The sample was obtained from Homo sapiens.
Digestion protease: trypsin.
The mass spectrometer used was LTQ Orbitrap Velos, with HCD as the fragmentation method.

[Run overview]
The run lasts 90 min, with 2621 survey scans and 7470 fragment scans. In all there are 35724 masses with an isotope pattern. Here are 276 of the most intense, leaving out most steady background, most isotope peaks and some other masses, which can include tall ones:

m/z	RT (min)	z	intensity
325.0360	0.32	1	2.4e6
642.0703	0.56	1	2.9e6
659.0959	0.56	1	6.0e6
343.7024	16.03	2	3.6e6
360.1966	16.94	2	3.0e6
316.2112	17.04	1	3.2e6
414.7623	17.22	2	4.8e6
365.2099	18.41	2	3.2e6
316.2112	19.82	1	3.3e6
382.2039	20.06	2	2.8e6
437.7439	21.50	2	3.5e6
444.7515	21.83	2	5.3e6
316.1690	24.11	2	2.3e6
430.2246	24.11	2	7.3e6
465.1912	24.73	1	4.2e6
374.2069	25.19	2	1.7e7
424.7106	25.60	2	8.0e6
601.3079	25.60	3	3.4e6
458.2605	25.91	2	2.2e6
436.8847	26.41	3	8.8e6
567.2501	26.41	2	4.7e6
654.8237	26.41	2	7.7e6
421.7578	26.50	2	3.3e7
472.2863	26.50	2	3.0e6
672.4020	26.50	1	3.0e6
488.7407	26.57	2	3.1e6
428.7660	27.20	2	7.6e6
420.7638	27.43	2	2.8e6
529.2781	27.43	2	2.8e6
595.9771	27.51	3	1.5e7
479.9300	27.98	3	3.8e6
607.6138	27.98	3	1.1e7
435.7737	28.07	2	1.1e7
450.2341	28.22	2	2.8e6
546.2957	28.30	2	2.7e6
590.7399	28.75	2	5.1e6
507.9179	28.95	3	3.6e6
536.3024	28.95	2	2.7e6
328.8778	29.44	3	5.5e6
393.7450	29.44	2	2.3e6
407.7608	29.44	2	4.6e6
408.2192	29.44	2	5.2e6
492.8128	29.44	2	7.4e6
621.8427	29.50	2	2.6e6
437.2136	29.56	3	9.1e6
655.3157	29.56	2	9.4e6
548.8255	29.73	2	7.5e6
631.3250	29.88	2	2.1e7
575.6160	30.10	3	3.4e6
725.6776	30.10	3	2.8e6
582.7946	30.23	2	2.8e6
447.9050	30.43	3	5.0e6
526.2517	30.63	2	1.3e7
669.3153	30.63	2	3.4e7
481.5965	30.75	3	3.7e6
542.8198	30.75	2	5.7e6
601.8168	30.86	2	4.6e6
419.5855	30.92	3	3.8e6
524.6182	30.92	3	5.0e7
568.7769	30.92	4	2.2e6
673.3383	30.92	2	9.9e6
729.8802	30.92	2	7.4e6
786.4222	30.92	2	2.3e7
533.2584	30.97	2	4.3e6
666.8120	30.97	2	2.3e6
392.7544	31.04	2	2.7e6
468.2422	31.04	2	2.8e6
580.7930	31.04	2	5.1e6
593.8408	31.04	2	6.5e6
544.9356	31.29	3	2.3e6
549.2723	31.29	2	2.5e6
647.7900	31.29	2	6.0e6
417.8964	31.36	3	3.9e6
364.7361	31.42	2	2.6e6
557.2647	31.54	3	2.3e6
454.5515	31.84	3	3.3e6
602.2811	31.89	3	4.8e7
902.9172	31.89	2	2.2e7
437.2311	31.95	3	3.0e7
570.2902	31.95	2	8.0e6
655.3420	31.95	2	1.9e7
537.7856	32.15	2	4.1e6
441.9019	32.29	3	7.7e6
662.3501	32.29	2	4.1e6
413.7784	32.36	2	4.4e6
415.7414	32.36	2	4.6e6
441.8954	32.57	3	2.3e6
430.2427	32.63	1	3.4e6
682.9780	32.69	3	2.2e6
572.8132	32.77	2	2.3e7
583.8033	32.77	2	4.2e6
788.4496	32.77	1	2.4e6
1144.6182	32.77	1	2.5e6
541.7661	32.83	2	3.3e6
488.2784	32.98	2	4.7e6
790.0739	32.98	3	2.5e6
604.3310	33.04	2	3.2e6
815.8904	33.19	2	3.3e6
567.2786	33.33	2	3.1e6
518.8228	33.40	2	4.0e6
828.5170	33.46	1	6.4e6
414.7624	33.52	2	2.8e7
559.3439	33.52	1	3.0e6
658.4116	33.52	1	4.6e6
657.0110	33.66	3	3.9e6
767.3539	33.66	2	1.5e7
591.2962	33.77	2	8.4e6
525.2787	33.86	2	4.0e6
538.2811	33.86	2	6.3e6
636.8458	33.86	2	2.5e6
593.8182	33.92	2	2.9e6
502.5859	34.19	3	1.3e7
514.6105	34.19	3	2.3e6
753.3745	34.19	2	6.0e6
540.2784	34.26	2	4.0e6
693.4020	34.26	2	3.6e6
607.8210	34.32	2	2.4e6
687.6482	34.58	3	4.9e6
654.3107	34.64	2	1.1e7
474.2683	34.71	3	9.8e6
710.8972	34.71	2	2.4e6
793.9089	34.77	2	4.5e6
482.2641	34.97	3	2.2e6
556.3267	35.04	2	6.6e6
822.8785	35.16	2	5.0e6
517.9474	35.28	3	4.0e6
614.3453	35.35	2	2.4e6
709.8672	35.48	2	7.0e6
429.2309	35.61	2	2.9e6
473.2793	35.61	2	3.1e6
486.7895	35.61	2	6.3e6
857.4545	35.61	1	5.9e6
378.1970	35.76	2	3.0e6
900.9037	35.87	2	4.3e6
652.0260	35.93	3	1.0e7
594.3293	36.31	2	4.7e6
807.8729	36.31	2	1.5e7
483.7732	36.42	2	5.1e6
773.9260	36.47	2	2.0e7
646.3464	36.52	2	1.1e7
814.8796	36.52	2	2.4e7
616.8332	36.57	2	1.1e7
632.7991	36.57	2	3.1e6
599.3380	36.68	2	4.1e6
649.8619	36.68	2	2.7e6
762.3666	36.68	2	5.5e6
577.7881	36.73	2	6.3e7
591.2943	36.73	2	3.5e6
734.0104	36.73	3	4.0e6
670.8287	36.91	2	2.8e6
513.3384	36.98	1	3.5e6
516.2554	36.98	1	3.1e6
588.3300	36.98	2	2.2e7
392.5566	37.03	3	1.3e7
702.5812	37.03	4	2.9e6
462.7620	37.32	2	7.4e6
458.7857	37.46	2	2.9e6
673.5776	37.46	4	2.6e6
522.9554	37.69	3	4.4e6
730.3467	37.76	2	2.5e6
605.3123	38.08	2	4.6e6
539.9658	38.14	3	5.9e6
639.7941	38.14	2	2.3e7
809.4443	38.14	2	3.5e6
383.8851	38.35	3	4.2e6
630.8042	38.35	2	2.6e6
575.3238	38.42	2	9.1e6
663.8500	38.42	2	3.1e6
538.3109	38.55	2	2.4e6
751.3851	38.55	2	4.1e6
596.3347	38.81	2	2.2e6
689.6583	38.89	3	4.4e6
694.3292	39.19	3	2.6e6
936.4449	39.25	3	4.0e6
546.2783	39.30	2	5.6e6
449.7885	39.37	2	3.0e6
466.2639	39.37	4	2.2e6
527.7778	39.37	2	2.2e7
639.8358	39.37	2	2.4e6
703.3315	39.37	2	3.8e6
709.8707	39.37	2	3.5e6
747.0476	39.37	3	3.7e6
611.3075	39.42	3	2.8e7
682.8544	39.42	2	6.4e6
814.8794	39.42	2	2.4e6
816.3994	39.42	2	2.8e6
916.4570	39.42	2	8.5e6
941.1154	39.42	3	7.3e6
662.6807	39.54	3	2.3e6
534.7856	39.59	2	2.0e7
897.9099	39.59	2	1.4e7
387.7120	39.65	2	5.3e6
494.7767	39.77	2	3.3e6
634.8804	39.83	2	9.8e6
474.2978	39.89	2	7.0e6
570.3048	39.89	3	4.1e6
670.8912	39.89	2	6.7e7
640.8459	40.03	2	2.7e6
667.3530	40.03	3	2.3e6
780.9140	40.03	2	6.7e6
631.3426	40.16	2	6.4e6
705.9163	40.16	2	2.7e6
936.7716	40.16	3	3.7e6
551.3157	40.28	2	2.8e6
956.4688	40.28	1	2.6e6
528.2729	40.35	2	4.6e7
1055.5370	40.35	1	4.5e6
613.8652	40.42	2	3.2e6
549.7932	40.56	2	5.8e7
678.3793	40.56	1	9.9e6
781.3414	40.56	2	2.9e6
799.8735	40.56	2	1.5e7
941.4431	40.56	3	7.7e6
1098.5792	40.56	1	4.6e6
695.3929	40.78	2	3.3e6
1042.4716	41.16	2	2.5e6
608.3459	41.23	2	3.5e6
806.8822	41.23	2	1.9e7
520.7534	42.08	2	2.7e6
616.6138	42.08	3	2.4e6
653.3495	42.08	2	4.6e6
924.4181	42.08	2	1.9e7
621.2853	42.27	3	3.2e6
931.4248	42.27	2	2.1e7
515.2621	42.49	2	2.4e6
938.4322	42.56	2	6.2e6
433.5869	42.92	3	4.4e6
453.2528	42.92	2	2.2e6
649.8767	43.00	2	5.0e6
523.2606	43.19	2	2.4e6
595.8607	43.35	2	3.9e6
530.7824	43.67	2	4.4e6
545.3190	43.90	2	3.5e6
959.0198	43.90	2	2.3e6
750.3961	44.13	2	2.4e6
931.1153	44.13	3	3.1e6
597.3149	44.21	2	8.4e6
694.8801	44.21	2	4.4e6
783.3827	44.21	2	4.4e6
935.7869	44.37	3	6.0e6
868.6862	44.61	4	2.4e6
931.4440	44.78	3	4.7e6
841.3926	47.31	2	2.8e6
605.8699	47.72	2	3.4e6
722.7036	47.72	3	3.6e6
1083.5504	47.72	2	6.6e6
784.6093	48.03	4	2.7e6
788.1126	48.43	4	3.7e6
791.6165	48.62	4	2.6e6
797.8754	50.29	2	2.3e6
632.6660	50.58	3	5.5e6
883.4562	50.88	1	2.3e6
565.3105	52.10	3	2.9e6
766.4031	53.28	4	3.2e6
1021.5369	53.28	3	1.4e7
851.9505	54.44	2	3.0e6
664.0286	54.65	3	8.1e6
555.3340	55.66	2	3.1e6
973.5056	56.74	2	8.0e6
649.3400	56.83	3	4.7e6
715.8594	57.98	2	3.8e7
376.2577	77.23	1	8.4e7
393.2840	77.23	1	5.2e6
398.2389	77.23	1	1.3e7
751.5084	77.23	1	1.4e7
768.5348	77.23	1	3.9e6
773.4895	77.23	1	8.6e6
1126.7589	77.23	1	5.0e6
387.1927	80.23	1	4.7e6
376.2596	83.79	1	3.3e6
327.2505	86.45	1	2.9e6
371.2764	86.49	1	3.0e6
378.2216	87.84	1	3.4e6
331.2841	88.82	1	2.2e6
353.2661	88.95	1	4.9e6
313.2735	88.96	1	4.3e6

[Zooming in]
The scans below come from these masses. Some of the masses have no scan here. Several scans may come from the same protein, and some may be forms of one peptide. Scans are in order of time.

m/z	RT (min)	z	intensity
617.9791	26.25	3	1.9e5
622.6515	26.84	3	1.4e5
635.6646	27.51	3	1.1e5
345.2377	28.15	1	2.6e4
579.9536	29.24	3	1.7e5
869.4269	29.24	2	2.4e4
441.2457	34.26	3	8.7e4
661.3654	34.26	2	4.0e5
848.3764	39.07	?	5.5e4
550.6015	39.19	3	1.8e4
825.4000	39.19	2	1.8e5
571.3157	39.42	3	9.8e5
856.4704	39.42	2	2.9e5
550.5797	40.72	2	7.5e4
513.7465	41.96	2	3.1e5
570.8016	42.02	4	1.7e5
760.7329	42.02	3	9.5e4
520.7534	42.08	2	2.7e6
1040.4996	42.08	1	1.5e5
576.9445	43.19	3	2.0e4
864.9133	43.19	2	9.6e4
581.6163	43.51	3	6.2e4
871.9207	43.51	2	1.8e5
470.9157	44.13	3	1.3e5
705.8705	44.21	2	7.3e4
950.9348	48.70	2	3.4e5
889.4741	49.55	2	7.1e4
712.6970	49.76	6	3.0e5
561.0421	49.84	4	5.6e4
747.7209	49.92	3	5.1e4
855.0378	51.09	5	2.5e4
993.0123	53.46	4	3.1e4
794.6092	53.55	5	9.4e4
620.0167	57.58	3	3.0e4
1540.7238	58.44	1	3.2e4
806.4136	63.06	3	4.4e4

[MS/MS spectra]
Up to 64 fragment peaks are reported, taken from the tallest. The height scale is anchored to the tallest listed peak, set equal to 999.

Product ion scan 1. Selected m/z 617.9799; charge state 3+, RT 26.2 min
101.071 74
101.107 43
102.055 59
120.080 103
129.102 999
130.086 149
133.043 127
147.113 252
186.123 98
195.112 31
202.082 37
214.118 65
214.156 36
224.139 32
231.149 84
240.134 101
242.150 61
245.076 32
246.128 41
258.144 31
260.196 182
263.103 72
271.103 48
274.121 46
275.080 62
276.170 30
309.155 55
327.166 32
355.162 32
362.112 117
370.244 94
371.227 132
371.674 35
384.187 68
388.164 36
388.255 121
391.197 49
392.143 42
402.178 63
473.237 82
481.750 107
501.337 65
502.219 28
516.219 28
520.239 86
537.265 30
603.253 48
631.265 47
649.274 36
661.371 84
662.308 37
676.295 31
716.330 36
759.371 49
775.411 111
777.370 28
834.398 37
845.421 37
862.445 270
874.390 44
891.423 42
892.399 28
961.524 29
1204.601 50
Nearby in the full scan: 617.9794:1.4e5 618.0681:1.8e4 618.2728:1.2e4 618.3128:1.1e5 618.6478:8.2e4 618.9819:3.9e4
Sequences that fit: {"KFDEKENVSNC[Carbamidomethyl]IQLK": 0.99}
Source protein: Malignant T-cell-amplified sequence 1 (MCTS1, Q9ULC4)
Ion assignments: y1 +K (147.113), y2 +L (260.196), y3 +Q (388.255), y4 +I (501.337), y5 +C[Carbamidomethyl] (661.371), y6 +N (775.411), y7 +S (862.445), y10 +ENV (1204.601), b2 +KF (276.170), b3 +D (391.197), b4 +E (520.239), b6 +KE (777.370), b7 +N (891.423), b11^2 (676.295), y1-H2O (129.102), y1-NH3 (130.086), y3-H2O (370.244), y3-NH3 (371.227), y7-NH3 (845.421), b6-H2O (759.371), b7-NH3 (874.390), a1 (101.107), internal-SNC[Carbamidomethyl] (362.112), internal-NC[Carbamidomethyl]I (388.164), internal-FDE (392.143), internal-C[Carbamidomethyl]IQ (402.178), internal-NC[Carbamidomethyl]IQ (516.219), immonium Q (101.071), immonium E (102.055), immonium F (120.080), immonium C(cam) (133.043)

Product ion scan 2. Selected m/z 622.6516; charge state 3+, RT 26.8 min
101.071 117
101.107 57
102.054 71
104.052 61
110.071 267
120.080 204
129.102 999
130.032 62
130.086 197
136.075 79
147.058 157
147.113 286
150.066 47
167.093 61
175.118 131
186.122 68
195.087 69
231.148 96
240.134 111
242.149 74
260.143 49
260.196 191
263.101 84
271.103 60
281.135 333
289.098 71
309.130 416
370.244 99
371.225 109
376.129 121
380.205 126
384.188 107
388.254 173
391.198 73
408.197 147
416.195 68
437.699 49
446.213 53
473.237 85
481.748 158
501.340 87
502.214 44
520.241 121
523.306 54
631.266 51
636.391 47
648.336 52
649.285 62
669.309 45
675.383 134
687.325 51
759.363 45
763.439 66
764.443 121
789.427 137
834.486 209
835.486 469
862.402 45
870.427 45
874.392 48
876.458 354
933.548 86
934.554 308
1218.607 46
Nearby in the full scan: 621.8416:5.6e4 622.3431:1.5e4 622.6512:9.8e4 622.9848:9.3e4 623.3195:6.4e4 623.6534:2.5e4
Relative to scan 1, the neutral mass is about 14.02 Da heavier. Shared peaks include scan 1's b3, b4, y1, y2, y3 and y4. Shifted by that mass: that scan's y5 to 675.383, y6 to 789.427, y7 to 876.458, y10 to 1218.607.
Sequences that fit: {"KFDEKENVSNC[Propionamide]IQLK": 0.90}
Source protein: Malignant T-cell-amplified sequence 1 (MCTS1, Q9ULC4)
Ion assignments: y1 +K (147.113), y2 +L (260.196), y3 +Q (388.254), y4 +I (501.340), y5 +C[Propionamide] (675.383), y6 +N (789.427), y7 +S (876.458), y10 +ENV (1218.607), b3 +KFD (391.198), b4 +E (520.241), b5 +K (648.336), b7^2 +EN (446.213), y1-H2O (129.102), y1-NH3 (130.086), y3-H2O (370.244), y3-NH3 (371.225), b6-H2O (759.363), b7-NH3 (874.392), b7-NH3^2 (437.699), a1 (101.107), internal-SNC[Propionamide] (376.129), internal-C[Propionamide]IQ (416.195), internal-DEKE (502.214), immonium Q (101.071), immonium E (102.054), immonium F (120.080)

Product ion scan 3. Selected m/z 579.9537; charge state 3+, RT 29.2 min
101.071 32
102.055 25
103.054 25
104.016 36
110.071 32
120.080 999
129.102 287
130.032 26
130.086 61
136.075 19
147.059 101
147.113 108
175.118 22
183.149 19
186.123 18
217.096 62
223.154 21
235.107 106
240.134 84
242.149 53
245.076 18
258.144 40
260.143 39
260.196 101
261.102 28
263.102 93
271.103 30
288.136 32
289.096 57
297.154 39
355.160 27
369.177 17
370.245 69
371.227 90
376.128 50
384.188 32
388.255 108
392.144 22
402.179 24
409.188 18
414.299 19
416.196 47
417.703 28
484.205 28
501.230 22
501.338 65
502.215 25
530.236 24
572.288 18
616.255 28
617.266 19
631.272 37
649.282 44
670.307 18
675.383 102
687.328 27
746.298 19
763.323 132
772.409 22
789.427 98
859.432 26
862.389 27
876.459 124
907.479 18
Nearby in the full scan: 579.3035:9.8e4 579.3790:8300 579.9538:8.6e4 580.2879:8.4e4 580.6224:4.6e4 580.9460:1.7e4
Against scan 2, the neutral mass is about 128.09 Da lighter. The peaks in common include that scan's y1, y2, y3, y4, y5, y6 and y7. Shifted by that mass: that scan's b3 to 263.102 (b2 here), b4 to 392.144 (b3 here).
Sequences that fit: {"FDEKENVSNC[Propionamide]IQLK": 0.90}
Source protein: Malignant T-cell-amplified sequence 1 (MCTS1, Q9ULC4)
Ion assignments: y1 +K (147.113), y2 +L (260.196), y3 +Q (388.255), y4 +I (501.338), y5 +C[Propionamide] (675.383), y6 +N (789.427), y7 +S (876.459), b2 +FD (263.102), b3 +E (392.144), b5 +KE (649.282), b6 +N (763.323), b7 +V (862.389), y1-H2O (129.102), y1-NH3 (130.086), y3-H2O (370.245), y3-NH3 (371.227), y7-NH3 (859.432), b5-H2O (631.272), b6-NH3 (746.298), a2 (235.107), internal-EK-H2O (240.134), internal-IQ (242.149), internal-DE (245.076), internal-EK (258.144), internal-C[Propionamide]I-CO (260.143), internal-NC[Propionamide]-CO (261.102), internal-C[Propionamide]I (288.136), internal-NC[Propionamide] (289.096), internal-SNC[Propionamide] (376.128), internal-NC[Propionamide]I (402.179), internal-C[Propionamide]IQ (416.196), internal-EKEN (501.230), internal-DEKE (502.215), internal-NC[Propionamide]IQ (530.236), immonium Q (101.071), immonium E (102.055), immonium F (120.080)

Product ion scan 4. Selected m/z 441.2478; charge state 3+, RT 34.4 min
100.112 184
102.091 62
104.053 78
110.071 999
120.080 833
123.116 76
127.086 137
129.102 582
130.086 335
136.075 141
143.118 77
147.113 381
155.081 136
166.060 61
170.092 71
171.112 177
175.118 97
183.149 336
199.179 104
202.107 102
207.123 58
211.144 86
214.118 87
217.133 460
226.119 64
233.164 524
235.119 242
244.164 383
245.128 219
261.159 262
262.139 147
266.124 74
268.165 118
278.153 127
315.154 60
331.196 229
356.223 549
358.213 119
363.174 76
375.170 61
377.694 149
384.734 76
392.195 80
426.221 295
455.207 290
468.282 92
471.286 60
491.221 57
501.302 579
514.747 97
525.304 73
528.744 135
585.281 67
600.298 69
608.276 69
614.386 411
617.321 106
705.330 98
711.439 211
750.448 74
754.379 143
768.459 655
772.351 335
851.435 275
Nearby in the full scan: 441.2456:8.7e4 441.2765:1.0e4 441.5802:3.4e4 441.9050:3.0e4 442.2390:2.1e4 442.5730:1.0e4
Sequences that fit: {"PFILPHQQVDK": 0.99}
Source protein: Malignant T-cell-amplified sequence 1 (MCTS1, Q9ULC4) (or a close relative)
Ion assignments: y1 +K (147.113), y2 +D (262.139), y5 +QQV (617.321), y6 +H (754.379), y6^2 (377.694), y7 +P (851.435), y7^2 (426.221), b2 +PF (245.128), b3 +I (358.213), y1-H2O (129.102), y1-NH3 (130.086), y5-NH3 (600.298), a2 (217.133), internal-PHQ (363.174), internal-PHQQVD (705.330), immonium H (110.071), immonium F (120.080)

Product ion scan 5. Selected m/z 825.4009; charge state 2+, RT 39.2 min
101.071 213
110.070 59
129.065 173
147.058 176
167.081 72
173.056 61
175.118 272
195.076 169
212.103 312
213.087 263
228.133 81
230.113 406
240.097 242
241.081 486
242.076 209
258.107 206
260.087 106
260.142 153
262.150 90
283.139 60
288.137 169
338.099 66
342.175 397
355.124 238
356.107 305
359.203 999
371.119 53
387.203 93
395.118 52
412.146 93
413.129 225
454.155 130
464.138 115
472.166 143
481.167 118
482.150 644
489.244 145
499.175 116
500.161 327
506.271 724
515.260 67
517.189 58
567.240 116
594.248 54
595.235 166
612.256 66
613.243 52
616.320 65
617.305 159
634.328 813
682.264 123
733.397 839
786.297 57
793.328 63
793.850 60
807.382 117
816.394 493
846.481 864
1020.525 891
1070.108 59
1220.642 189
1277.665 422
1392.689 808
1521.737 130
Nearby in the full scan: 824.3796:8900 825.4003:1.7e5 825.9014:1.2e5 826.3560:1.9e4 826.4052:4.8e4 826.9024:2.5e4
Sequences that fit: {"QEDGSLC[Propionamide]LVQFPSR": 0.90}
Source protein: Signal recognition particle 19 kDa protein (SRP19, P09132)
Ion assignments: y1 +R (175.118), y2 +S (262.150), y3 +P (359.203), y4 +F (506.271), y5 +Q (634.328), y6 +V (733.397), y7 +L (846.481), y8 +C[Propionamide] (1020.525), y10 +SL (1220.642), y11 +G (1277.665), y12 +D (1392.689), y13 +E (1521.737), b2 +QE (258.107), b5 +DGS (517.189), y3-NH3 (342.175), y4-NH3 (489.244), y5-H2O (616.320), y5-NH3 (617.305), b2-H2O (240.097), b2-NH3 (241.081), b3-H2O (355.124), b3-NH3 (356.107), b4-H2O (412.146), b4-NH3 (413.129), b5-H2O (499.175), b5-NH3 (500.161), b6-H2O (612.256), b6-NH3 (613.243), a1 (101.071), a2 (230.113), prec-H2O^2 (816.394), internal-DG (173.056), internal-VQ (228.133), internal-DGS-H2O (242.076), internal-DGS (260.087), internal-LC[Propionamide]-CO (260.142), internal-LC[Propionamide] (288.137), internal-C[Propionamide]LV (387.203), internal-C[Propionamide]LVQ (515.260)

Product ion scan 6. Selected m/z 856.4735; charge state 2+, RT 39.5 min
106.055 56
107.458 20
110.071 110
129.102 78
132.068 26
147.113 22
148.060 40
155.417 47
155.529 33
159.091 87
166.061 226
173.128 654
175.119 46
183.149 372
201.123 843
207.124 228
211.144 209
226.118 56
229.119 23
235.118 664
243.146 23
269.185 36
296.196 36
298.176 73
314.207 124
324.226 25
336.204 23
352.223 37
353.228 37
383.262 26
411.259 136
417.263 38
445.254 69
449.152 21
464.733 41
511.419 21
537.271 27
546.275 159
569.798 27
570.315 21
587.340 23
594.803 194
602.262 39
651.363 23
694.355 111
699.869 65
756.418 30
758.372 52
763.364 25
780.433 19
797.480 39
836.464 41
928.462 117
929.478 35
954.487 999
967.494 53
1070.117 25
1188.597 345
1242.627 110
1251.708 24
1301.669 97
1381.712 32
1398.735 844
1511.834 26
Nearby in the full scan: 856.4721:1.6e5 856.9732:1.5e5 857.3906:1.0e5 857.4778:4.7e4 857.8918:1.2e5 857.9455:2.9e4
Sequences that fit: {"SIIPLPHPVRPEDIE": 0.99}
Source protein: N-alpha-acetyltransferase 20 (NAA20, P61599)
Ion assignments: y1 +E (148.060), y5 (602.262), y6 +R (758.372), y8 +PV (954.487), y9^2 +H (546.275), y10 +P (1188.597), y10^2 (594.803), y11 +L (1301.669), y12 +P (1398.735), y12^2 (699.869), y13 +I (1511.834), y13^2 (756.418), b2 +SI (201.123), b3 +I (314.207), b4 +P (411.259), y9-H2O^2 (537.271), y12-NH3 (1381.712), b3-H2O (296.196), a2 (173.128), a4 (383.262), internal-IP-CO (183.149), internal-PH-CO (207.124), internal-IP (211.144), internal-DI (229.119), internal-PH (235.118), internal-IIP (324.226), internal-PVR (353.228), internal-PLPH (445.254), internal-PHPVR (587.340), internal-PVRPED (694.355), immonium H (110.071)

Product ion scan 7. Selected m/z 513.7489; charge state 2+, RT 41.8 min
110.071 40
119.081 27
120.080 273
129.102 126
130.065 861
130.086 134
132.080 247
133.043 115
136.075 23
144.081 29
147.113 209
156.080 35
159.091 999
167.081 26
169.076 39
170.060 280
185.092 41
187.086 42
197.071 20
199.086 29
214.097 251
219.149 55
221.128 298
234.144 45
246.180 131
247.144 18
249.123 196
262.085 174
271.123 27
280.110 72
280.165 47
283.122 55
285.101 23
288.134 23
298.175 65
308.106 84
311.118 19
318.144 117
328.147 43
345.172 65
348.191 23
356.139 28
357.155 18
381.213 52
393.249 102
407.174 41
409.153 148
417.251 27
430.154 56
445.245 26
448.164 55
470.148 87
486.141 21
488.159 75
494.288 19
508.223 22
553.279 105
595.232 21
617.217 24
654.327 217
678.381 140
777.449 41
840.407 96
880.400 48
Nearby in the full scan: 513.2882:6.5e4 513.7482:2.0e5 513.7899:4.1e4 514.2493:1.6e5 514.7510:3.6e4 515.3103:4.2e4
Sequences that fit: {"WWTC[Carbamidomethyl]FVK": 0.99}
Source protein: Actin-related protein 2/3 complex subunit 3 (ARPC3, O15145)
Ion assignments: y1 +K (147.113), y2 +V (246.180), y3 +F (393.249), y4 +C[Carbamidomethyl] (553.279), y5 +T (654.327), y6 +W (840.407), y1-H2O (129.102), y1-NH3 (130.086), a2 (345.172), internal-C[Carbamidomethyl]FV (407.174), internal-TC[Carbamidomethyl]F (409.153), internal-WTC[Carbamidomethyl]-H2O (430.154), internal-WTC[Carbamidomethyl] (448.164), internal-TC[Carbamidomethyl]FV (508.223), internal-WTC[Carbamidomethyl]F (595.232), immonium F (120.080), immonium C(cam) (133.043), immonium W (159.091)

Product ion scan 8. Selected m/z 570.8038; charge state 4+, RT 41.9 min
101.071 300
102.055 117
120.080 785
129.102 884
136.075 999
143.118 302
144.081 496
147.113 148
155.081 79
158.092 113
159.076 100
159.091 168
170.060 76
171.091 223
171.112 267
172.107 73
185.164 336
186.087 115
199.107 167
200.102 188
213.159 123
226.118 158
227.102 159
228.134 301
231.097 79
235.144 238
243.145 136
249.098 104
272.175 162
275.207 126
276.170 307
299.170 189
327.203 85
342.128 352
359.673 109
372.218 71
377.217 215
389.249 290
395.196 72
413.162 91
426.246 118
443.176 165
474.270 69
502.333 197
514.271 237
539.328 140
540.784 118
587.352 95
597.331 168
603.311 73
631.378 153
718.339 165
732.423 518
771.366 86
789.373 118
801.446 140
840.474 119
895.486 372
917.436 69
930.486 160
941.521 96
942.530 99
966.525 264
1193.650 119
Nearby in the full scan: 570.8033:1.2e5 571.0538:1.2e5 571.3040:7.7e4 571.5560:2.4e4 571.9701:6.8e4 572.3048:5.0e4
Sequences that fit: {"FKTPEDAQAVINAYTEINKK": 0.99}
Source protein: La-related protein 7 (LARP7, Q4G0J3)
Ion assignments: y1 +K (147.113), y2 +K (275.207), y3 +N (389.249), y4 +I (502.333), y5 +E (631.378), y6 +T (732.423), y7 +Y (895.486), y7^3 (299.170), y8 +A (966.525), y9^2 +N (540.784), y10 +I (1193.650), y10^2 (597.331), b2 +FK (276.170), b3 +T (377.217), b4 +P (474.270), b5 +E (603.311), b6 +D (718.339), b6^2 (359.673), b7 +A (789.373), b7^2 (395.196), b8 +Q (917.436), y1-H2O (129.102), b7-H2O (771.366), internal-AV-CO (143.118), internal-NA-CO (158.092), internal-AV (171.112), internal-AQ-CO (172.107), internal-VI-CO (185.164), internal-NA (186.087), internal-TP (199.107), internal-AQ (200.102), internal-VI (213.159), internal-PE (227.102), internal-IN (228.134), internal-TE (231.097), internal-NK (243.145), internal-KTP (327.203), internal-PED (342.128), internal-TPED (443.176), immonium Q (101.071), immonium E (102.055), immonium F (120.080), immonium Y (136.075)

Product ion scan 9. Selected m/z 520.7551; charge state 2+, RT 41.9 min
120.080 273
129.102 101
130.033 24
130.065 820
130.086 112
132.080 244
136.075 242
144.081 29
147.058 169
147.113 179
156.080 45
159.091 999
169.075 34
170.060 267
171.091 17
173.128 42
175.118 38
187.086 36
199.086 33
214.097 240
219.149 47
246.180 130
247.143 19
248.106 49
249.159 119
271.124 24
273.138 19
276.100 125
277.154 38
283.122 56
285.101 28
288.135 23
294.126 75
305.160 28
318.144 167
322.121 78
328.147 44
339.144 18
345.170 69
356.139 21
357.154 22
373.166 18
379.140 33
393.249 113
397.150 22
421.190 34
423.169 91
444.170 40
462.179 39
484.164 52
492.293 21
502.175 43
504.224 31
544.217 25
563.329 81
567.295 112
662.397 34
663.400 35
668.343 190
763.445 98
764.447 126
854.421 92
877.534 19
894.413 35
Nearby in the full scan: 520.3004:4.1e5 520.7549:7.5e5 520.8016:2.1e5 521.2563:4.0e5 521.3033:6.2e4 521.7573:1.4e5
Against scan 7, the neutral mass is about 14.01 Da heavier. The peaks in common include scan 7's y1, y2 and y3. Moved by the same mass: that scan's y4 to 567.295, y5 to 668.343, y6 to 854.421.
Sequences that fit: {"WWTC[Propionamide]FVK": 0.90}
Source protein: Actin-related protein 2/3 complex subunit 3 (ARPC3, O15145)
Ion assignments: y1 +K (147.113), y2 +V (246.180), y3 +F (393.249), y4 +C[Propionamide] (567.295), y5 +T (668.343), y6 +W (854.421), b2 +WW (373.166), y1-H2O (129.102), y1-NH3 (130.086), a2 (345.170), internal-C[Propionamide]FV (421.190), internal-TC[Propionamide]F (423.169), internal-WTC[Propionamide]-H2O (444.170), internal-WTC[Propionamide] (462.179), immonium F (120.080), immonium W (159.091)

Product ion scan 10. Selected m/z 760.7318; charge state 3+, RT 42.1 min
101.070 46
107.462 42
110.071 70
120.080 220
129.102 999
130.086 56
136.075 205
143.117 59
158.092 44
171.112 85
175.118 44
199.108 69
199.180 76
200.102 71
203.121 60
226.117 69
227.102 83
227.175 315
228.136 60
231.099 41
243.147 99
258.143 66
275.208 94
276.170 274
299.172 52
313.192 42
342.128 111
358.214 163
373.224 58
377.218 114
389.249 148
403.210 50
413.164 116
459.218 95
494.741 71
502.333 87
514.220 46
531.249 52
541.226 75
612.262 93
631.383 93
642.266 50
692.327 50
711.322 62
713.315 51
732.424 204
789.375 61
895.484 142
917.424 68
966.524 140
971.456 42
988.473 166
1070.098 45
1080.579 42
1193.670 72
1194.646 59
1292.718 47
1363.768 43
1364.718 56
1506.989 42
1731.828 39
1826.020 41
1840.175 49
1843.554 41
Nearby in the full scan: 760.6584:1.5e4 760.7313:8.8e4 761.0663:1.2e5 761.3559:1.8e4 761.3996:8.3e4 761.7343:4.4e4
The same neutral mass as scan 8, in a different charge state and at about the same time. The peaks in common include that scan's b8, y2, y3, y4, y5, y6, y7 and y8.
Sequences that fit: {"FKTPEDAQAVINAYTEINKK": 0.99}
Source protein: La-related protein 7 (LARP7, Q4G0J3)
Ion assignments: y2 +KK (275.208), y3 +N (389.249), y4 +I (502.333), y5 +E (631.383), y6 +T (732.424), y7 +Y (895.484), y8 +A (966.524), y9 +N (1080.579), y11 +VI (1292.718), y12 +A (1363.768), b2 +FK (276.170), b3 +T (377.218), b7 (789.375), b8 +Q (917.424), b8^2 (459.218), b9 +A (988.473), b9^2 (494.741), y1-H2O (129.102), y1-NH3 (130.086), b9-NH3 (971.456), internal-QAV (299.172), internal-PED (342.128), internal-PEDA (413.164), internal-PEDAQ (541.226), internal-PEDAQA (612.262), immonium Q (101.070), immonium F (120.080), immonium Y (136.075)

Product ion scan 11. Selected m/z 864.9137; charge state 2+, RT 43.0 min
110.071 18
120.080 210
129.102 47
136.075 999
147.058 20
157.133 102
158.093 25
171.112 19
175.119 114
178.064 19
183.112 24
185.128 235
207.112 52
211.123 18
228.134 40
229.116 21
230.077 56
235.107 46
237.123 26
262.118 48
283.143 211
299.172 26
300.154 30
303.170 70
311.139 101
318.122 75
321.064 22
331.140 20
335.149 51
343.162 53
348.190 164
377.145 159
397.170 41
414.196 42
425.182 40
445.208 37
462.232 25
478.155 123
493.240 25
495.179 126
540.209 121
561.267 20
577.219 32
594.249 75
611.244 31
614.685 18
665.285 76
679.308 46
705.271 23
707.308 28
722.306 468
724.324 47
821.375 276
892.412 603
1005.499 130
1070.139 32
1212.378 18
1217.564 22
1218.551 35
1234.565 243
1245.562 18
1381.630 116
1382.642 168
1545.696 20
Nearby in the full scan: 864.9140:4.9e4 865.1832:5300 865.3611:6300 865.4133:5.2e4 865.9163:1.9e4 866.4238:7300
Sequences that fit: {"LAYFNDIAVGAVC[Carbamidomethyl]C[Carbamidomethyl]R": 0.99}
Source protein: N-alpha-acetyltransferase 50 (NAA50, Q9GZZ1)
Ion assignments: y1 +R (175.119), y2 +C[Carbamidomethyl] (335.149), y3 +C[Carbamidomethyl] (495.179), y4 +V (594.249), y5 +A (665.285), y6 +G (722.306), y7 +V (821.375), y8 +A (892.412), y9 +I (1005.499), y11 +ND (1234.565), y12 +F (1381.630), b2 +LA (185.128), b3 +Y (348.190), b6 +FND (724.324), y1-NH3 (158.093), y2-NH3 (318.122), y3-NH3 (478.155), y4-NH3 (577.219), b6-NH3 (707.308), a2 (157.133), internal-AV (171.112), internal-AY-CO (207.112), internal-AVG (228.134), internal-DI (229.116), internal-ND (230.077), internal-AY (235.107), internal-FN (262.118), internal-YF-CO (283.143), internal-AVGA (299.172), internal-DIA (300.154), internal-YF (311.139), internal-NDI (343.162), internal-FND (377.145), internal-NDIA (414.196), internal-YFN (425.182), internal-YFND (540.209), immonium F (120.080), immonium Y (136.075), y12 iso1 (1382.642)

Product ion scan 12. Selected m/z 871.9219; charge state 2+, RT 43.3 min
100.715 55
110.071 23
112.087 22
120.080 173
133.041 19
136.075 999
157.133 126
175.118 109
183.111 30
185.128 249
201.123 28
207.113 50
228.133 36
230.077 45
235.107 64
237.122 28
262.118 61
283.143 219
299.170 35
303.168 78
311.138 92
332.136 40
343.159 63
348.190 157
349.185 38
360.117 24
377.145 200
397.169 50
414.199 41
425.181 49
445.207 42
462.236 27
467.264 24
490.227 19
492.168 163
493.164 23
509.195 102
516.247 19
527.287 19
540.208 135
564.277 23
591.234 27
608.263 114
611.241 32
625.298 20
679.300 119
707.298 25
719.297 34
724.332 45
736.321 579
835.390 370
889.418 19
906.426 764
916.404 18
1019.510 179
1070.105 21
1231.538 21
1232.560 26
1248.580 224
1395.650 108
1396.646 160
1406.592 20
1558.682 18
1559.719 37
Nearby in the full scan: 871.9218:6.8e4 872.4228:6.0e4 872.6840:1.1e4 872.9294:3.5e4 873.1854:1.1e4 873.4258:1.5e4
Against scan 11, this peptide measures about 14.02 Da heavier. Shared peaks include that scan's b2, b3, b6 and y1. Shifted by that mass: scan 11's y3 to 509.195, y4 to 608.263, y5 to 679.300, y6 to 736.321, y7 to 835.390.
Sequences that fit: {"LAYFNDIAVGAVC[Propionamide]C[Carbamidomethyl]R": 0.90}
Source protein: N-alpha-acetyltransferase 50 (NAA50, Q9GZZ1)
Ion assignments: y1 +R (175.118), y3 +C[Propionamide]C[Carbamidomethyl] (509.195), y4 +V (608.263), y5 +A (679.300), y6 +G (736.321), y7 +V (835.390), y8 +A (906.426), y9 +I (1019.510), y11 +ND (1248.580), y12 +F (1395.650), b2 +LA (185.128), b3 +Y (348.190), b6 +FND (724.332), y3-NH3 (492.168), y4-NH3 (591.234), y6-NH3 (719.297), y8-NH3^2 (445.207), b6-NH3 (707.298), a2 (157.133), internal-AY-CO (207.113), internal-AVG (228.133), internal-ND (230.077), internal-AY (235.107), internal-FN (262.118), internal-YF-CO (283.143), internal-AVGA (299.170), internal-YF (311.138), internal-NDI (343.159), internal-FND (377.145), internal-NDIA (414.199), internal-YFN (425.181), internal-FNDI (490.227), internal-YFND (540.208), immonium R-NH3 (112.087), immonium F (120.080), immonium C(cam) (133.041), immonium Y (136.075), y12 iso1 (1396.646)

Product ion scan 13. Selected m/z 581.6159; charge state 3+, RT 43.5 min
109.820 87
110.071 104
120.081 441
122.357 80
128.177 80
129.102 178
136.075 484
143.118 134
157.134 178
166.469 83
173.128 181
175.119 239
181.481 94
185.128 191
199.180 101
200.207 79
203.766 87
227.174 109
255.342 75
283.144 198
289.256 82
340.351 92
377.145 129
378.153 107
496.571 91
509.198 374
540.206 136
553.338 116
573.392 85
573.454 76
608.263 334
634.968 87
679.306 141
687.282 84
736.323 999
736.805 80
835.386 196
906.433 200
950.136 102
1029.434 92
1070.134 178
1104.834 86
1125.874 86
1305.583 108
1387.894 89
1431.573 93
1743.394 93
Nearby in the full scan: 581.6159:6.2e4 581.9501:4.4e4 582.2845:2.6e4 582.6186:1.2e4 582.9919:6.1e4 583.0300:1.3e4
The same neutral mass as scan 12, at another charge and at about the same time. Recurring here: scan 12's b2, y1, y3, y4, y5, y6, y7 and y8.
Sequences that fit: {"LAYFNDIAVGAVC[Propionamide]C[Carbamidomethyl]R": 0.90}
Source protein: N-alpha-acetyltransferase 50 (NAA50, Q9GZZ1)
Ion assignments: y1 +R (175.119), y3 +C[Propionamide]C[Carbamidomethyl] (509.198), y4 +V (608.263), y5 +A (679.306), y6 +G (736.323), y7 +V (835.386), y8 +A (906.433), b2 +LA (185.128), a2 (157.134), internal-FND (377.145), internal-YFND (540.206), immonium F (120.081), immonium Y (136.075)

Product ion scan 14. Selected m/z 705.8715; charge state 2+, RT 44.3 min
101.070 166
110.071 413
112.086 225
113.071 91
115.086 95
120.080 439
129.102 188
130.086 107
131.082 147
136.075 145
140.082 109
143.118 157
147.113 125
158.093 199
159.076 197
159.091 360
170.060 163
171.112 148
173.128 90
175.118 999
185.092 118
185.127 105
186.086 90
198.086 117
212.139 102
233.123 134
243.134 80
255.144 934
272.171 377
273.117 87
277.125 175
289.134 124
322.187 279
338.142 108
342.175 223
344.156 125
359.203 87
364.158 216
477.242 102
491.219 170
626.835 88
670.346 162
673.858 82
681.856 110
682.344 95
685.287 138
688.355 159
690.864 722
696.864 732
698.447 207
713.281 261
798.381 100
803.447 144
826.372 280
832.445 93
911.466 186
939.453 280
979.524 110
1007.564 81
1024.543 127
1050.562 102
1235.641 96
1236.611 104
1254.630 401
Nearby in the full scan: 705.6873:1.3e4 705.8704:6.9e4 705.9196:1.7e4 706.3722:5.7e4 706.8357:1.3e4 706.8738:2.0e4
Sequences that fit: {"ASGQAFELILSPR and a sodium ion in place of a proton (+21.982 Da), position not fixed by the fragments": 0.90}
Source protein: Stathmin (STMN1, P16949)
Ion assignments: y1 +R (175.118), y2 +P (272.171), y3 +S (359.203), y6 +LIL (698.447), y11^2 (626.835), y12^2 +S (670.346), b2 +AS (159.076), b4 +GQ (344.156), b7 +AFE[Cation:Na] (713.281), b8 +L (826.372), b9 +I (939.453), b12 +LSP (1236.611), y1-NH3 (158.093), y2-NH3 (255.144), y3-NH3 (342.175), y7-NH3 (832.445), y8-NH3 (979.524), y9-NH3 (1050.562), y11-NH3 (1235.641), b3-H2O (198.086), a2 (131.082), a7 (685.287), prec-H2O^2 (696.864), internal-SP (185.092), internal-GQ (186.086), internal-SGQ (273.117), immonium Q (101.070), immonium R-NH3 (112.086), immonium F (120.080)

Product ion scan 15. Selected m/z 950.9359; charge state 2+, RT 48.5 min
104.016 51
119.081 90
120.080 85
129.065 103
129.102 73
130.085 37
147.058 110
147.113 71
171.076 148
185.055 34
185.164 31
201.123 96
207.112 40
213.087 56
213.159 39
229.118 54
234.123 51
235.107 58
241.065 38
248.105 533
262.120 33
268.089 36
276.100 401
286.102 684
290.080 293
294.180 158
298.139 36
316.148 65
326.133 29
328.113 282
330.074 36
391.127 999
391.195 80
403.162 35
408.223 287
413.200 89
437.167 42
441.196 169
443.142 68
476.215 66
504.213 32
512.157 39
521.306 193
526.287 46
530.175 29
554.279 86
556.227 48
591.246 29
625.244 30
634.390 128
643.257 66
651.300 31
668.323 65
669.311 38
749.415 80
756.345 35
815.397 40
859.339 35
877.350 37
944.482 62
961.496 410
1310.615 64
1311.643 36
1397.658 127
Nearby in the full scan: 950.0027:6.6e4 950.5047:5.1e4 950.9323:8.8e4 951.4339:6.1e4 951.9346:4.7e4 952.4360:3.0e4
Sequences that fit: {"TC[Propionamide]DISFSDPDDLLNFK": 0.75, "anything else": 0.25}
Source protein: NEDD8-conjugating enzyme Ubc12 (UBE2M, P61081), if the peptide is right
Ion assignments: y1 +K (147.113), y2 +F (294.180), y3 +N (408.223), y4 +L (521.306), y5 +L (634.390), y6 +D (749.415), y8 +PD (961.496), y11 +FSD (1310.615), y12 +S (1397.658), b2 +TC[Propionamide] (276.100), b3 +D (391.127), b4 +I (504.213), b5 +S (591.246), y1-H2O (129.102), y1-NH3 (130.085), y3-NH3 (391.195), a2 (248.105), a4 (476.215), internal-IS (201.123), internal-SF-CO (207.112), internal-DP (213.087), internal-DI (229.118), internal-NF-CO (234.123), internal-SF (235.107), internal-NF (262.120), internal-C[Propionamide]D (290.080), internal-DIS-H2O (298.139), internal-DIS (316.148), internal-DPD (328.113), internal-C[Propionamide]DI (403.162), internal-SFSD (437.167), internal-PDDL (441.196), internal-DPDD (443.142), internal-PDDLL (554.279), internal-PDDLLN (668.323), immonium F (120.080)

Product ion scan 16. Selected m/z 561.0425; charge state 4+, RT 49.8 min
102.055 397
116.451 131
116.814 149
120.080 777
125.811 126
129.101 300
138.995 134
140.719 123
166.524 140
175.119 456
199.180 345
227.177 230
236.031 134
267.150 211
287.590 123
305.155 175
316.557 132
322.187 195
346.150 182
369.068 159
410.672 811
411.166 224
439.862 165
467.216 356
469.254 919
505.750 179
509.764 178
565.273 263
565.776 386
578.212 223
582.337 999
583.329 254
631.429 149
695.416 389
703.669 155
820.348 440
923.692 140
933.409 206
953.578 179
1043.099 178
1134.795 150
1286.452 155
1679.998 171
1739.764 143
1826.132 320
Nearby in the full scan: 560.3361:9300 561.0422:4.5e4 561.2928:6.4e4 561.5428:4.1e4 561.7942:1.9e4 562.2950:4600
Sequences that fit: {"C[Carbamidomethyl]HE[Methyl]HIEILTVNGELLFFR": 0.85, "anything else": 0.15}
Source protein: Malignant T-cell-amplified sequence 1 (MCTS1, Q9ULC4)
Ion assignments: y1 +R (175.119), y2 +F (322.187), y3 +F (469.254), y4 +L (582.337), y5 +L (695.416), b4 (578.212), b5^2 +I (346.150), b6 +E (820.348), b6^2 (410.672), b7 +I (933.409), b7^2 (467.216), b9-H2O^2 (565.273), internal-IL-CO (199.180), internal-IL (227.177), immonium E (102.055), immonium F (120.080)

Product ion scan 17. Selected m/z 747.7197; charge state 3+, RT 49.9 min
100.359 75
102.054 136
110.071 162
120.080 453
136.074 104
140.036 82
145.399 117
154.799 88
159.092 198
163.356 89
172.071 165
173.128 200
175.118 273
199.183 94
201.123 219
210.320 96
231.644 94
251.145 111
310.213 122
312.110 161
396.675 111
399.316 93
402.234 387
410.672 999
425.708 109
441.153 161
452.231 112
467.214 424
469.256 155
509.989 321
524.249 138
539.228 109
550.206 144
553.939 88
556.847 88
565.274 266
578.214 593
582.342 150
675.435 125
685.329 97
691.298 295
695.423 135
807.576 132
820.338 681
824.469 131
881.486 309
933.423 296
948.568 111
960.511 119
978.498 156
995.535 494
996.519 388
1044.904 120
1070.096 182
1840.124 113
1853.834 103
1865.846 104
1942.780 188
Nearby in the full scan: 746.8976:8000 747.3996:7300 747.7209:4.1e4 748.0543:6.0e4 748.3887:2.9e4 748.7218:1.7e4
Same neutral mass as scan 16, in a different charge state and at about the same time. A modification may sit on another residue here, which would move the fragments between the two sites. Shared peaks include that scan's b6, b6^2, b7, b7^2, y1, y3, y4 and y5.
Sequences that fit: {"C[Propionamide]HEHIEILTVNGELLFFR": 0.75, "anything else": 0.25}
Source protein: Malignant T-cell-amplified sequence 1 (MCTS1, Q9ULC4), if the peptide is right
Ion assignments: y1 +R (175.118), y3 +FF (469.256), y4 +L (582.342), y5 +L (695.423), y6 +E (824.469), y7 +G (881.486), y8 +N (995.535), b2 +C[Propionamide]H (312.110), b3 +E (441.153), b4 +H (578.214), b5 +I (691.298), b6 +E (820.338), b6^2 (410.672), b7 +I (933.423), b7^2 (467.214), y3-NH3 (452.231), y8-NH3 (978.498), b9-H2O^2 (565.274), internal-NG (172.071), internal-TV-CO (173.128), internal-TV (201.123), immonium E (102.054), immonium H (110.071), immonium F (120.080)

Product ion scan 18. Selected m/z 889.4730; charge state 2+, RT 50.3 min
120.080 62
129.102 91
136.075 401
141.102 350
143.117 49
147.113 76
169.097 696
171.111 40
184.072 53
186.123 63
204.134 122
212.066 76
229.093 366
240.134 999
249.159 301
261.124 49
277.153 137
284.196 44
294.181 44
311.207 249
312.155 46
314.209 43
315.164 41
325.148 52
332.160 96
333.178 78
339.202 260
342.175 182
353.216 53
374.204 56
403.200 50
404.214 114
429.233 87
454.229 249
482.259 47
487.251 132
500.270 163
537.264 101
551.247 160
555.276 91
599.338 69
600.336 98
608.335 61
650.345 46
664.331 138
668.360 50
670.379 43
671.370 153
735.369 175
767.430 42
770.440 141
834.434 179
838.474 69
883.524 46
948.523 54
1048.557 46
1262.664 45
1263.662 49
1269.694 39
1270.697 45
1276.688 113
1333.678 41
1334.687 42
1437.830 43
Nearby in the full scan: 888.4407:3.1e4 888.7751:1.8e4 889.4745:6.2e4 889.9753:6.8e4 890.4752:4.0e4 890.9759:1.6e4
Sequences that fit: {"LYPAAVDTIVAIM[Oxidation]AEGK": 0.99}
Source protein: Malignant T-cell-amplified sequence 1 (MCTS1, Q9ULC4)
Ion assignments: y1 +K (147.113), y2 +G (204.134), y3 +E (333.178), y4 +A (404.214), y5 +M[Oxidation] (551.247), y6 +I (664.331), y7 +A (735.369), y8 +V (834.434), y10 +TI (1048.557), y12 +VD (1262.664), y13 +A (1333.678), b2 +LY (277.153), b3 +P (374.204), y1-H2O (129.102), y2-H2O (186.123), y3-H2O (315.164), y5-CH4SO (487.251), y6-CH4SO (600.336), y7-CH4SO (671.370), y8-CH4SO (770.440), y9-CH4SO (883.524), y13-CH4SO (1269.694), a2 (249.159), internal-PAA (240.134), internal-IVA (284.196), internal-TIV (314.209), internal-YPA (332.160), internal-PAAV (339.202), internal-AIM[Oxidation]A (403.200), internal-VDTI (429.233), internal-PAAVD (454.229), internal-PAAVDT (555.276), immonium Y (136.075), y12 iso1 (1263.662), y13-CH4SO iso1 (1270.697), y13 iso1 (1334.687)

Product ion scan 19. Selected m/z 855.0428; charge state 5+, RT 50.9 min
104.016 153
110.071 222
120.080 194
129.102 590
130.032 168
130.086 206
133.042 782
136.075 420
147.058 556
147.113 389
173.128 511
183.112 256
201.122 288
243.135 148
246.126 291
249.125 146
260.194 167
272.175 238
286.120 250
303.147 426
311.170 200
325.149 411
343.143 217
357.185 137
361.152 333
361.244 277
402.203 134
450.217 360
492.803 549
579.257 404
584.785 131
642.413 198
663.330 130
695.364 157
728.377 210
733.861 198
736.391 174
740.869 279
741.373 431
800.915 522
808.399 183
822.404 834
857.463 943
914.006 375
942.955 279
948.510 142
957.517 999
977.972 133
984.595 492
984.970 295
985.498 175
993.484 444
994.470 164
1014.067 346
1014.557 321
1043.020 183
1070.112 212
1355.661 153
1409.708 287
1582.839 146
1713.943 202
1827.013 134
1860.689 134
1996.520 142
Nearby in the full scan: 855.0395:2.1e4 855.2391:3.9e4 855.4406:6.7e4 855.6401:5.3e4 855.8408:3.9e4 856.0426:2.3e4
Sequences that fit: {"C[Carbamidomethyl]K[Methyl]FEPPLFHPNVYPSGTVC[Carbamidomethyl]LSILEEDKDWRPAITIK": 0.90}
Source protein: SUMO-conjugating enzyme UBC9 (UBE2I, P63279)
Ion assignments: y1 +K (147.113), y2 +I (260.194), y3 +T (361.244), y6 +PAI (642.413), y8 +WR (984.595), y8^2 (492.803), y12^2 (736.391), y13^2 +E (800.915), y14 +L (1713.943), y14^2 (857.463), y15 +I (1827.013), y15^2 (914.006), y16^2 +S (957.517), y17^2 +L (1014.067), b2 +C[Carbamidomethyl]K[Methyl] (303.147), b3 +F (450.217), b4 +E (579.257), b12^2 (740.869), b13^2 +Y (822.404), b16^2 +PSG (942.955), b17^2 +T (993.484), b18^2 +V (1043.020), y1-H2O (129.102), y1-NH3 (130.086), y13-H2O (1582.839), y16-H2O^2 (948.510), b2-NH3 (286.120), b17-NH3^2 (984.970), a1 (133.042), internal-TV-CO (173.128), internal-TV-H2O (183.112), internal-TV (201.122), internal-LE (243.135), internal-PNV (311.170), internal-TVC[Carbamidomethyl]-H2O (343.143), internal-TVC[Carbamidomethyl] (361.152), immonium H (110.071), immonium F (120.080), immonium Y (136.075), b12^2 iso1 (741.373)

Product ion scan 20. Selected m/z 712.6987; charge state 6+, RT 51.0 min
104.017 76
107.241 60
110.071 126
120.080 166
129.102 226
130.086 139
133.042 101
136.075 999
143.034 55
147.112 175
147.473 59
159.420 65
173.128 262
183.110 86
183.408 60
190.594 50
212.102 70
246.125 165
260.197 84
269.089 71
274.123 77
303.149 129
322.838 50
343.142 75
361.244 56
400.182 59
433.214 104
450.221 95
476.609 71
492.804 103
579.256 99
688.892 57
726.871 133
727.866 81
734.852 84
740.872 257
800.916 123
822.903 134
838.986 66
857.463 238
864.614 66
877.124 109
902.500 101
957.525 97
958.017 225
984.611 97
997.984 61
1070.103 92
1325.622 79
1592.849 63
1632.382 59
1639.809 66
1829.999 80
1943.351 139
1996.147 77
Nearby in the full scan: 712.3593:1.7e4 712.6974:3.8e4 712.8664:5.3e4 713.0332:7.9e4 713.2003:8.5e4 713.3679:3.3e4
Sequences that fit: {"C[Carbamidomethyl]K[Methyl]FEPPLFHPNVYPSGTVC[Carbamidomethyl]LSILEEDKDWRPAITIK": 0.35, "anything else": 0.65}
Source protein: SUMO-conjugating enzyme UBC9 (UBE2I, P63279), if the peptide is right
Ion assignments: y1 +K (147.112), y2 +I (260.197), y3 +T (361.244), y8 (984.611), y8^2 (492.804), y13^2 (800.916), y14^2 +L (857.463), y16^2 +SI (957.525), b2 +C[Carbamidomethyl]K[Methyl] (303.149), b3 +F (450.221), b4 +E (579.256), b12^2 (740.872), y1-H2O (129.102), y1-NH3 (130.086), a1 (133.042), internal-PN (212.102), internal-C[Carbamidomethyl]L-CO (246.125), internal-C[Carbamidomethyl]L (274.123), immonium H (110.071), immonium F (120.080), immonium Y (136.075)

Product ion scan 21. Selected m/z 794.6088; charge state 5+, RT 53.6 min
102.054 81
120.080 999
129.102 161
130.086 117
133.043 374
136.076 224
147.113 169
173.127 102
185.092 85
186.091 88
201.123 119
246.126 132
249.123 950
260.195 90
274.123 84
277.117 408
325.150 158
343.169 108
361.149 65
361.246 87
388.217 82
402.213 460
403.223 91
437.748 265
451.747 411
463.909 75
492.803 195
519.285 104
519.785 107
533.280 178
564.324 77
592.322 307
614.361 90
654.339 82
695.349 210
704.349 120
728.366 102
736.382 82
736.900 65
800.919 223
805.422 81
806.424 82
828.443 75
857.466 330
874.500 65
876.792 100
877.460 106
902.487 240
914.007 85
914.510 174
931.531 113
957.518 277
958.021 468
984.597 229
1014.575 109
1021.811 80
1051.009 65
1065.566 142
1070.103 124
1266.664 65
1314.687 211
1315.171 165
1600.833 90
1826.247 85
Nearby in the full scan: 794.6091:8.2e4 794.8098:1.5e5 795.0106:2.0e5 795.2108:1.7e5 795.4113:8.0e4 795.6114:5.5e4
Against scan 19, this peptide measures about 302.17 Da lighter. The peaks in common include that scan's y2, y3, y8, y8^2, y13^2, y14^2, y15^2 and y16^2.
Sequences that fit: {"FEPPLFHPNVYPSGTVC[Carbamidomethyl]LSILEEDKDWRPAITIK": 0.90}
Source protein: SUMO-conjugating enzyme UBC9 (UBE2I, P63279)
Ion assignments: y1 +K (147.113), y2 +I (260.195), y3 +T (361.246), y8 (984.597), y8^2 (492.803), y10^2 +KD (614.361), y13 +EED (1600.833), y13^2 (800.919), y14^2 +L (857.466), y15^2 +I (914.007), y16^2 +S (957.518), y23^2 (1314.687), y23^3 (876.792), b2 +FE (277.117), y1-H2O (129.102), y1-NH3 (130.086), a2 (249.123), internal-TV-CO (173.127), internal-PS (185.092), internal-TV (201.123), internal-C[Carbamidomethyl]L-CO (246.126), internal-C[Carbamidomethyl]L (274.123), internal-PPLFH (592.322), immonium E (102.054), immonium F (120.080), immonium C(cam) (133.043), immonium Y (136.076), y15^2 iso1 (914.510), y16^2 iso1 (958.021)

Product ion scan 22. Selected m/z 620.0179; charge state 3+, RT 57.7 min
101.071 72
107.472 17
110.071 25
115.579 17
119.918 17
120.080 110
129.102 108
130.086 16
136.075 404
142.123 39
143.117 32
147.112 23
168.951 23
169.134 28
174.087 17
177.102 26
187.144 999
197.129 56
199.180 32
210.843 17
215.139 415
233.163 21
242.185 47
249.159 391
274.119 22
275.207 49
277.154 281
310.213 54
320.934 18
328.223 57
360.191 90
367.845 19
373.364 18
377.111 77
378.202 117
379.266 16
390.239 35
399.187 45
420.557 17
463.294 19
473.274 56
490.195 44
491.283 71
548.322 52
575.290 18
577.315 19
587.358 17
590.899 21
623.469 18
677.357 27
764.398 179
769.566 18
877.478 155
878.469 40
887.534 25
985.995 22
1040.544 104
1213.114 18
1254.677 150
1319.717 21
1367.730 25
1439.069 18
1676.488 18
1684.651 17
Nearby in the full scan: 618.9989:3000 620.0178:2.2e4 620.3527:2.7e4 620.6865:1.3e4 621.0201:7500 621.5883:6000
Sequences that fit: {"TLIYITLYISEC[Carbamidomethyl]LKK": 0.99}
Source protein: Actin-related protein 2/3 complex subunit 3 (ARPC3, O15145)
Ion assignments: y1 +K (147.112), y2 +K (275.207), y4 +C[Carbamidomethyl]L (548.322), y5 +E (677.357), y6 +S (764.398), y7 +I (877.478), y8 +Y (1040.544), y9^2 +L (577.315), y10 +T (1254.677), b2 +TL (215.139), b3 +I (328.223), b4 +Y (491.283), y1-H2O (129.102), y1-NH3 (130.086), b2-H2O (197.129), b3-H2O (310.213), b4-H2O (473.274), a2 (187.144), a4 (463.294), internal-LK (242.185), internal-IY-CO (249.159), internal-C[Carbamidomethyl]L (274.119), internal-IY (277.154), internal-YIT-H2O (360.191), internal-SEC[Carbamidomethyl] (377.111), internal-YIT (378.202), internal-LIY (390.239), internal-ISEC[Carbamidomethyl] (490.195), immonium Y (136.075)

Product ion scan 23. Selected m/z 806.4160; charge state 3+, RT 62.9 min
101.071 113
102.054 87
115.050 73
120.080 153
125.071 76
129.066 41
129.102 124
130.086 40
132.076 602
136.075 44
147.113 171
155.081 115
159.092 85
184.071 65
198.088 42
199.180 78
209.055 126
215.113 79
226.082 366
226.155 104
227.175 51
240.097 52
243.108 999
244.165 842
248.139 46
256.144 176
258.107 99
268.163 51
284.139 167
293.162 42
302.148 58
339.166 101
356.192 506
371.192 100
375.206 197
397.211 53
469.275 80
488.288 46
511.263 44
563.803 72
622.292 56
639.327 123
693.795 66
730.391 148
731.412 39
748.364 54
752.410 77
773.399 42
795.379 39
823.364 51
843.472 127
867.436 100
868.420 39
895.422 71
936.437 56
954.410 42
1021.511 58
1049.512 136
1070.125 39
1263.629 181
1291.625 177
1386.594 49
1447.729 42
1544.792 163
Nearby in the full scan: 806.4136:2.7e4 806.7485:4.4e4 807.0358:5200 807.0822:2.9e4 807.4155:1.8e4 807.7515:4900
Sequences that fit: {"NQLIEQFPGIEPWLNQIMPK with a sodium ion in place of a proton (+21.982 Da); the site is not settled": 0.90}
Source protein: Malignant T-cell-amplified sequence 1 (MCTS1, Q9ULC4)
Ion assignments: y1 +K (147.113), y2 +P (244.165), y3 +M (375.206), y4 +I (488.288), y6 +NQ (730.391), y7 +L (843.472), y9^2 +PW (563.803), y12 +GIE[Cation:Na] (1447.729), y13 +P (1544.792), b2 +NQ (243.108), b3 +L (356.192), b4 +I (469.275), b11 (1291.625), y1-H2O (129.102), y1-NH3 (130.086), y2-H2O (226.155), b2-NH3 (226.082), b3-NH3 (339.166), a2 (215.113), a11 (1263.629), internal-PG (155.081), internal-LI-CO (199.180), internal-LI (227.175), internal-EQ-H2O (240.097), internal-PW-CO (256.144), internal-EQ (258.107), internal-PGI (268.163), internal-PW (284.139), internal-FPG (302.148), internal-IEQ (371.192), internal-PWLN (511.263), internal-PWLNQ (639.327), internal-PWLNQI (752.410), immonium Q (101.071), immonium E (102.054), immonium F (120.080), immonium W (159.092)

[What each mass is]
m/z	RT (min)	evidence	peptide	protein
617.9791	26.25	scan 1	KFDEKENVSNC[Carbamidomethyl]IQLK	MCTS1
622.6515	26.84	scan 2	KFDEKENVSNC[Propionamide]IQLK	MCTS1
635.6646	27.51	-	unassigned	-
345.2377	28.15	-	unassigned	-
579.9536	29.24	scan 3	FDEKENVSNC[Propionamide]IQLK	MCTS1
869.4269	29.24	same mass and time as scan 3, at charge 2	FDEKENVSNC[Propionamide]IQLK	MCTS1
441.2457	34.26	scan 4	PFILPHQQVDK	MCTS1 (or a close relative)
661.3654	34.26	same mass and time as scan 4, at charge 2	PFILPHQQVDK	MCTS1 (or a close relative)
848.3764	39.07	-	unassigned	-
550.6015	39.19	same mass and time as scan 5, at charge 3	QEDGSLC[Propionamide]LVQFPSR	SRP19
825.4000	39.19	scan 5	QEDGSLC[Propionamide]LVQFPSR	SRP19
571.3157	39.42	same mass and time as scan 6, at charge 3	SIIPLPHPVRPEDIE	NAA20
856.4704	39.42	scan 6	SIIPLPHPVRPEDIE	NAA20
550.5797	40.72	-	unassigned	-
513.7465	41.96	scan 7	WWTC[Carbamidomethyl]FVK	ARPC3
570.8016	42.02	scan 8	FKTPEDAQAVINAYTEINKK	LARP7
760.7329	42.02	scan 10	FKTPEDAQAVINAYTEINKK	LARP7
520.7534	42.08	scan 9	WWTC[Propionamide]FVK	ARPC3
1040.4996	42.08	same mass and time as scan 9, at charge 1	WWTC[Propionamide]FVK	ARPC3
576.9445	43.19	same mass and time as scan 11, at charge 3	LAYFNDIAVGAVC[Carbamidomethyl]C[Carbamidomethyl]R	NAA50
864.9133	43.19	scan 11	LAYFNDIAVGAVC[Carbamidomethyl]C[Carbamidomethyl]R	NAA50
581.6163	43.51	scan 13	LAYFNDIAVGAVC[Propionamide]C[Carbamidomethyl]R	NAA50
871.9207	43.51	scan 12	LAYFNDIAVGAVC[Propionamide]C[Carbamidomethyl]R	NAA50
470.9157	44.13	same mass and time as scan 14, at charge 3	ASGQAFELILSPR with a sodium ion in place of a proton (+21.982 Da); the site is not settled	STMN1
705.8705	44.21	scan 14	ASGQAFELILSPR, carrying a sodium ion in place of a proton (+21.982 Da) at an undetermined site	STMN1
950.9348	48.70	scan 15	TC[Propionamide]DISFSDPDDLLNFK (uncertain)	UBE2M, if the peptide is right
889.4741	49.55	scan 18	LYPAAVDTIVAIM[Oxidation]AEGK	MCTS1
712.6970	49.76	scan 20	C[Carbamidomethyl]K[Methyl]FEPPLFHPNVYPSGTVC[Carbamidomethyl]LSILEEDKDWRPAITIK (only a guess)	UBE2I, if the peptide is right
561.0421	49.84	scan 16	C[Carbamidomethyl]HE[Methyl]HIEILTVNGELLFFR	MCTS1
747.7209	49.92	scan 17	C[Propionamide]HEHIEILTVNGELLFFR (uncertain)	MCTS1, if the peptide is right
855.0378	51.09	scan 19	C[Carbamidomethyl]K[Methyl]FEPPLFHPNVYPSGTVC[Carbamidomethyl]LSILEEDKDWRPAITIK	UBE2I
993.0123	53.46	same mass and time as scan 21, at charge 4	FEPPLFHPNVYPSGTVC[Carbamidomethyl]LSILEEDKDWRPAITIK	UBE2I
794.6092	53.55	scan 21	FEPPLFHPNVYPSGTVC[Carbamidomethyl]LSILEEDKDWRPAITIK	UBE2I
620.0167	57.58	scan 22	TLIYITLYISEC[Carbamidomethyl]LKK	ARPC3
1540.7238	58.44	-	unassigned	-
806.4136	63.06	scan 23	NQLIEQFPGIEPWLNQIMPK and a sodium ion in place of a proton (+21.982 Da), position not fixed by the fragments	MCTS1

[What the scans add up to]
- Scans 1, 2, 3, 4, 16, 18 and 23: 6 peptides of Malignant T-cell-amplified sequence 1 (MCTS1, Q9ULC4). These scans cover residues 4-18, 27-46, 55-72, 89-99 and 123-139 of its 181 residues. 1 of the peptides could also come from a close relative. Scan 17 may belong here too.
- Scans 7, 9 and 22: 2 peptides of Actin-related protein 2/3 complex subunit 3 (ARPC3, O15145). These scans cover residues 67-81 and 159-165 of its 178 residues.
- Scans 19 and 21: 2 peptides of SUMO-conjugating enzyme UBC9 (UBE2I, P63279). These scans cover residues 75-110 of its 158 residues. Scan 20 may belong here too.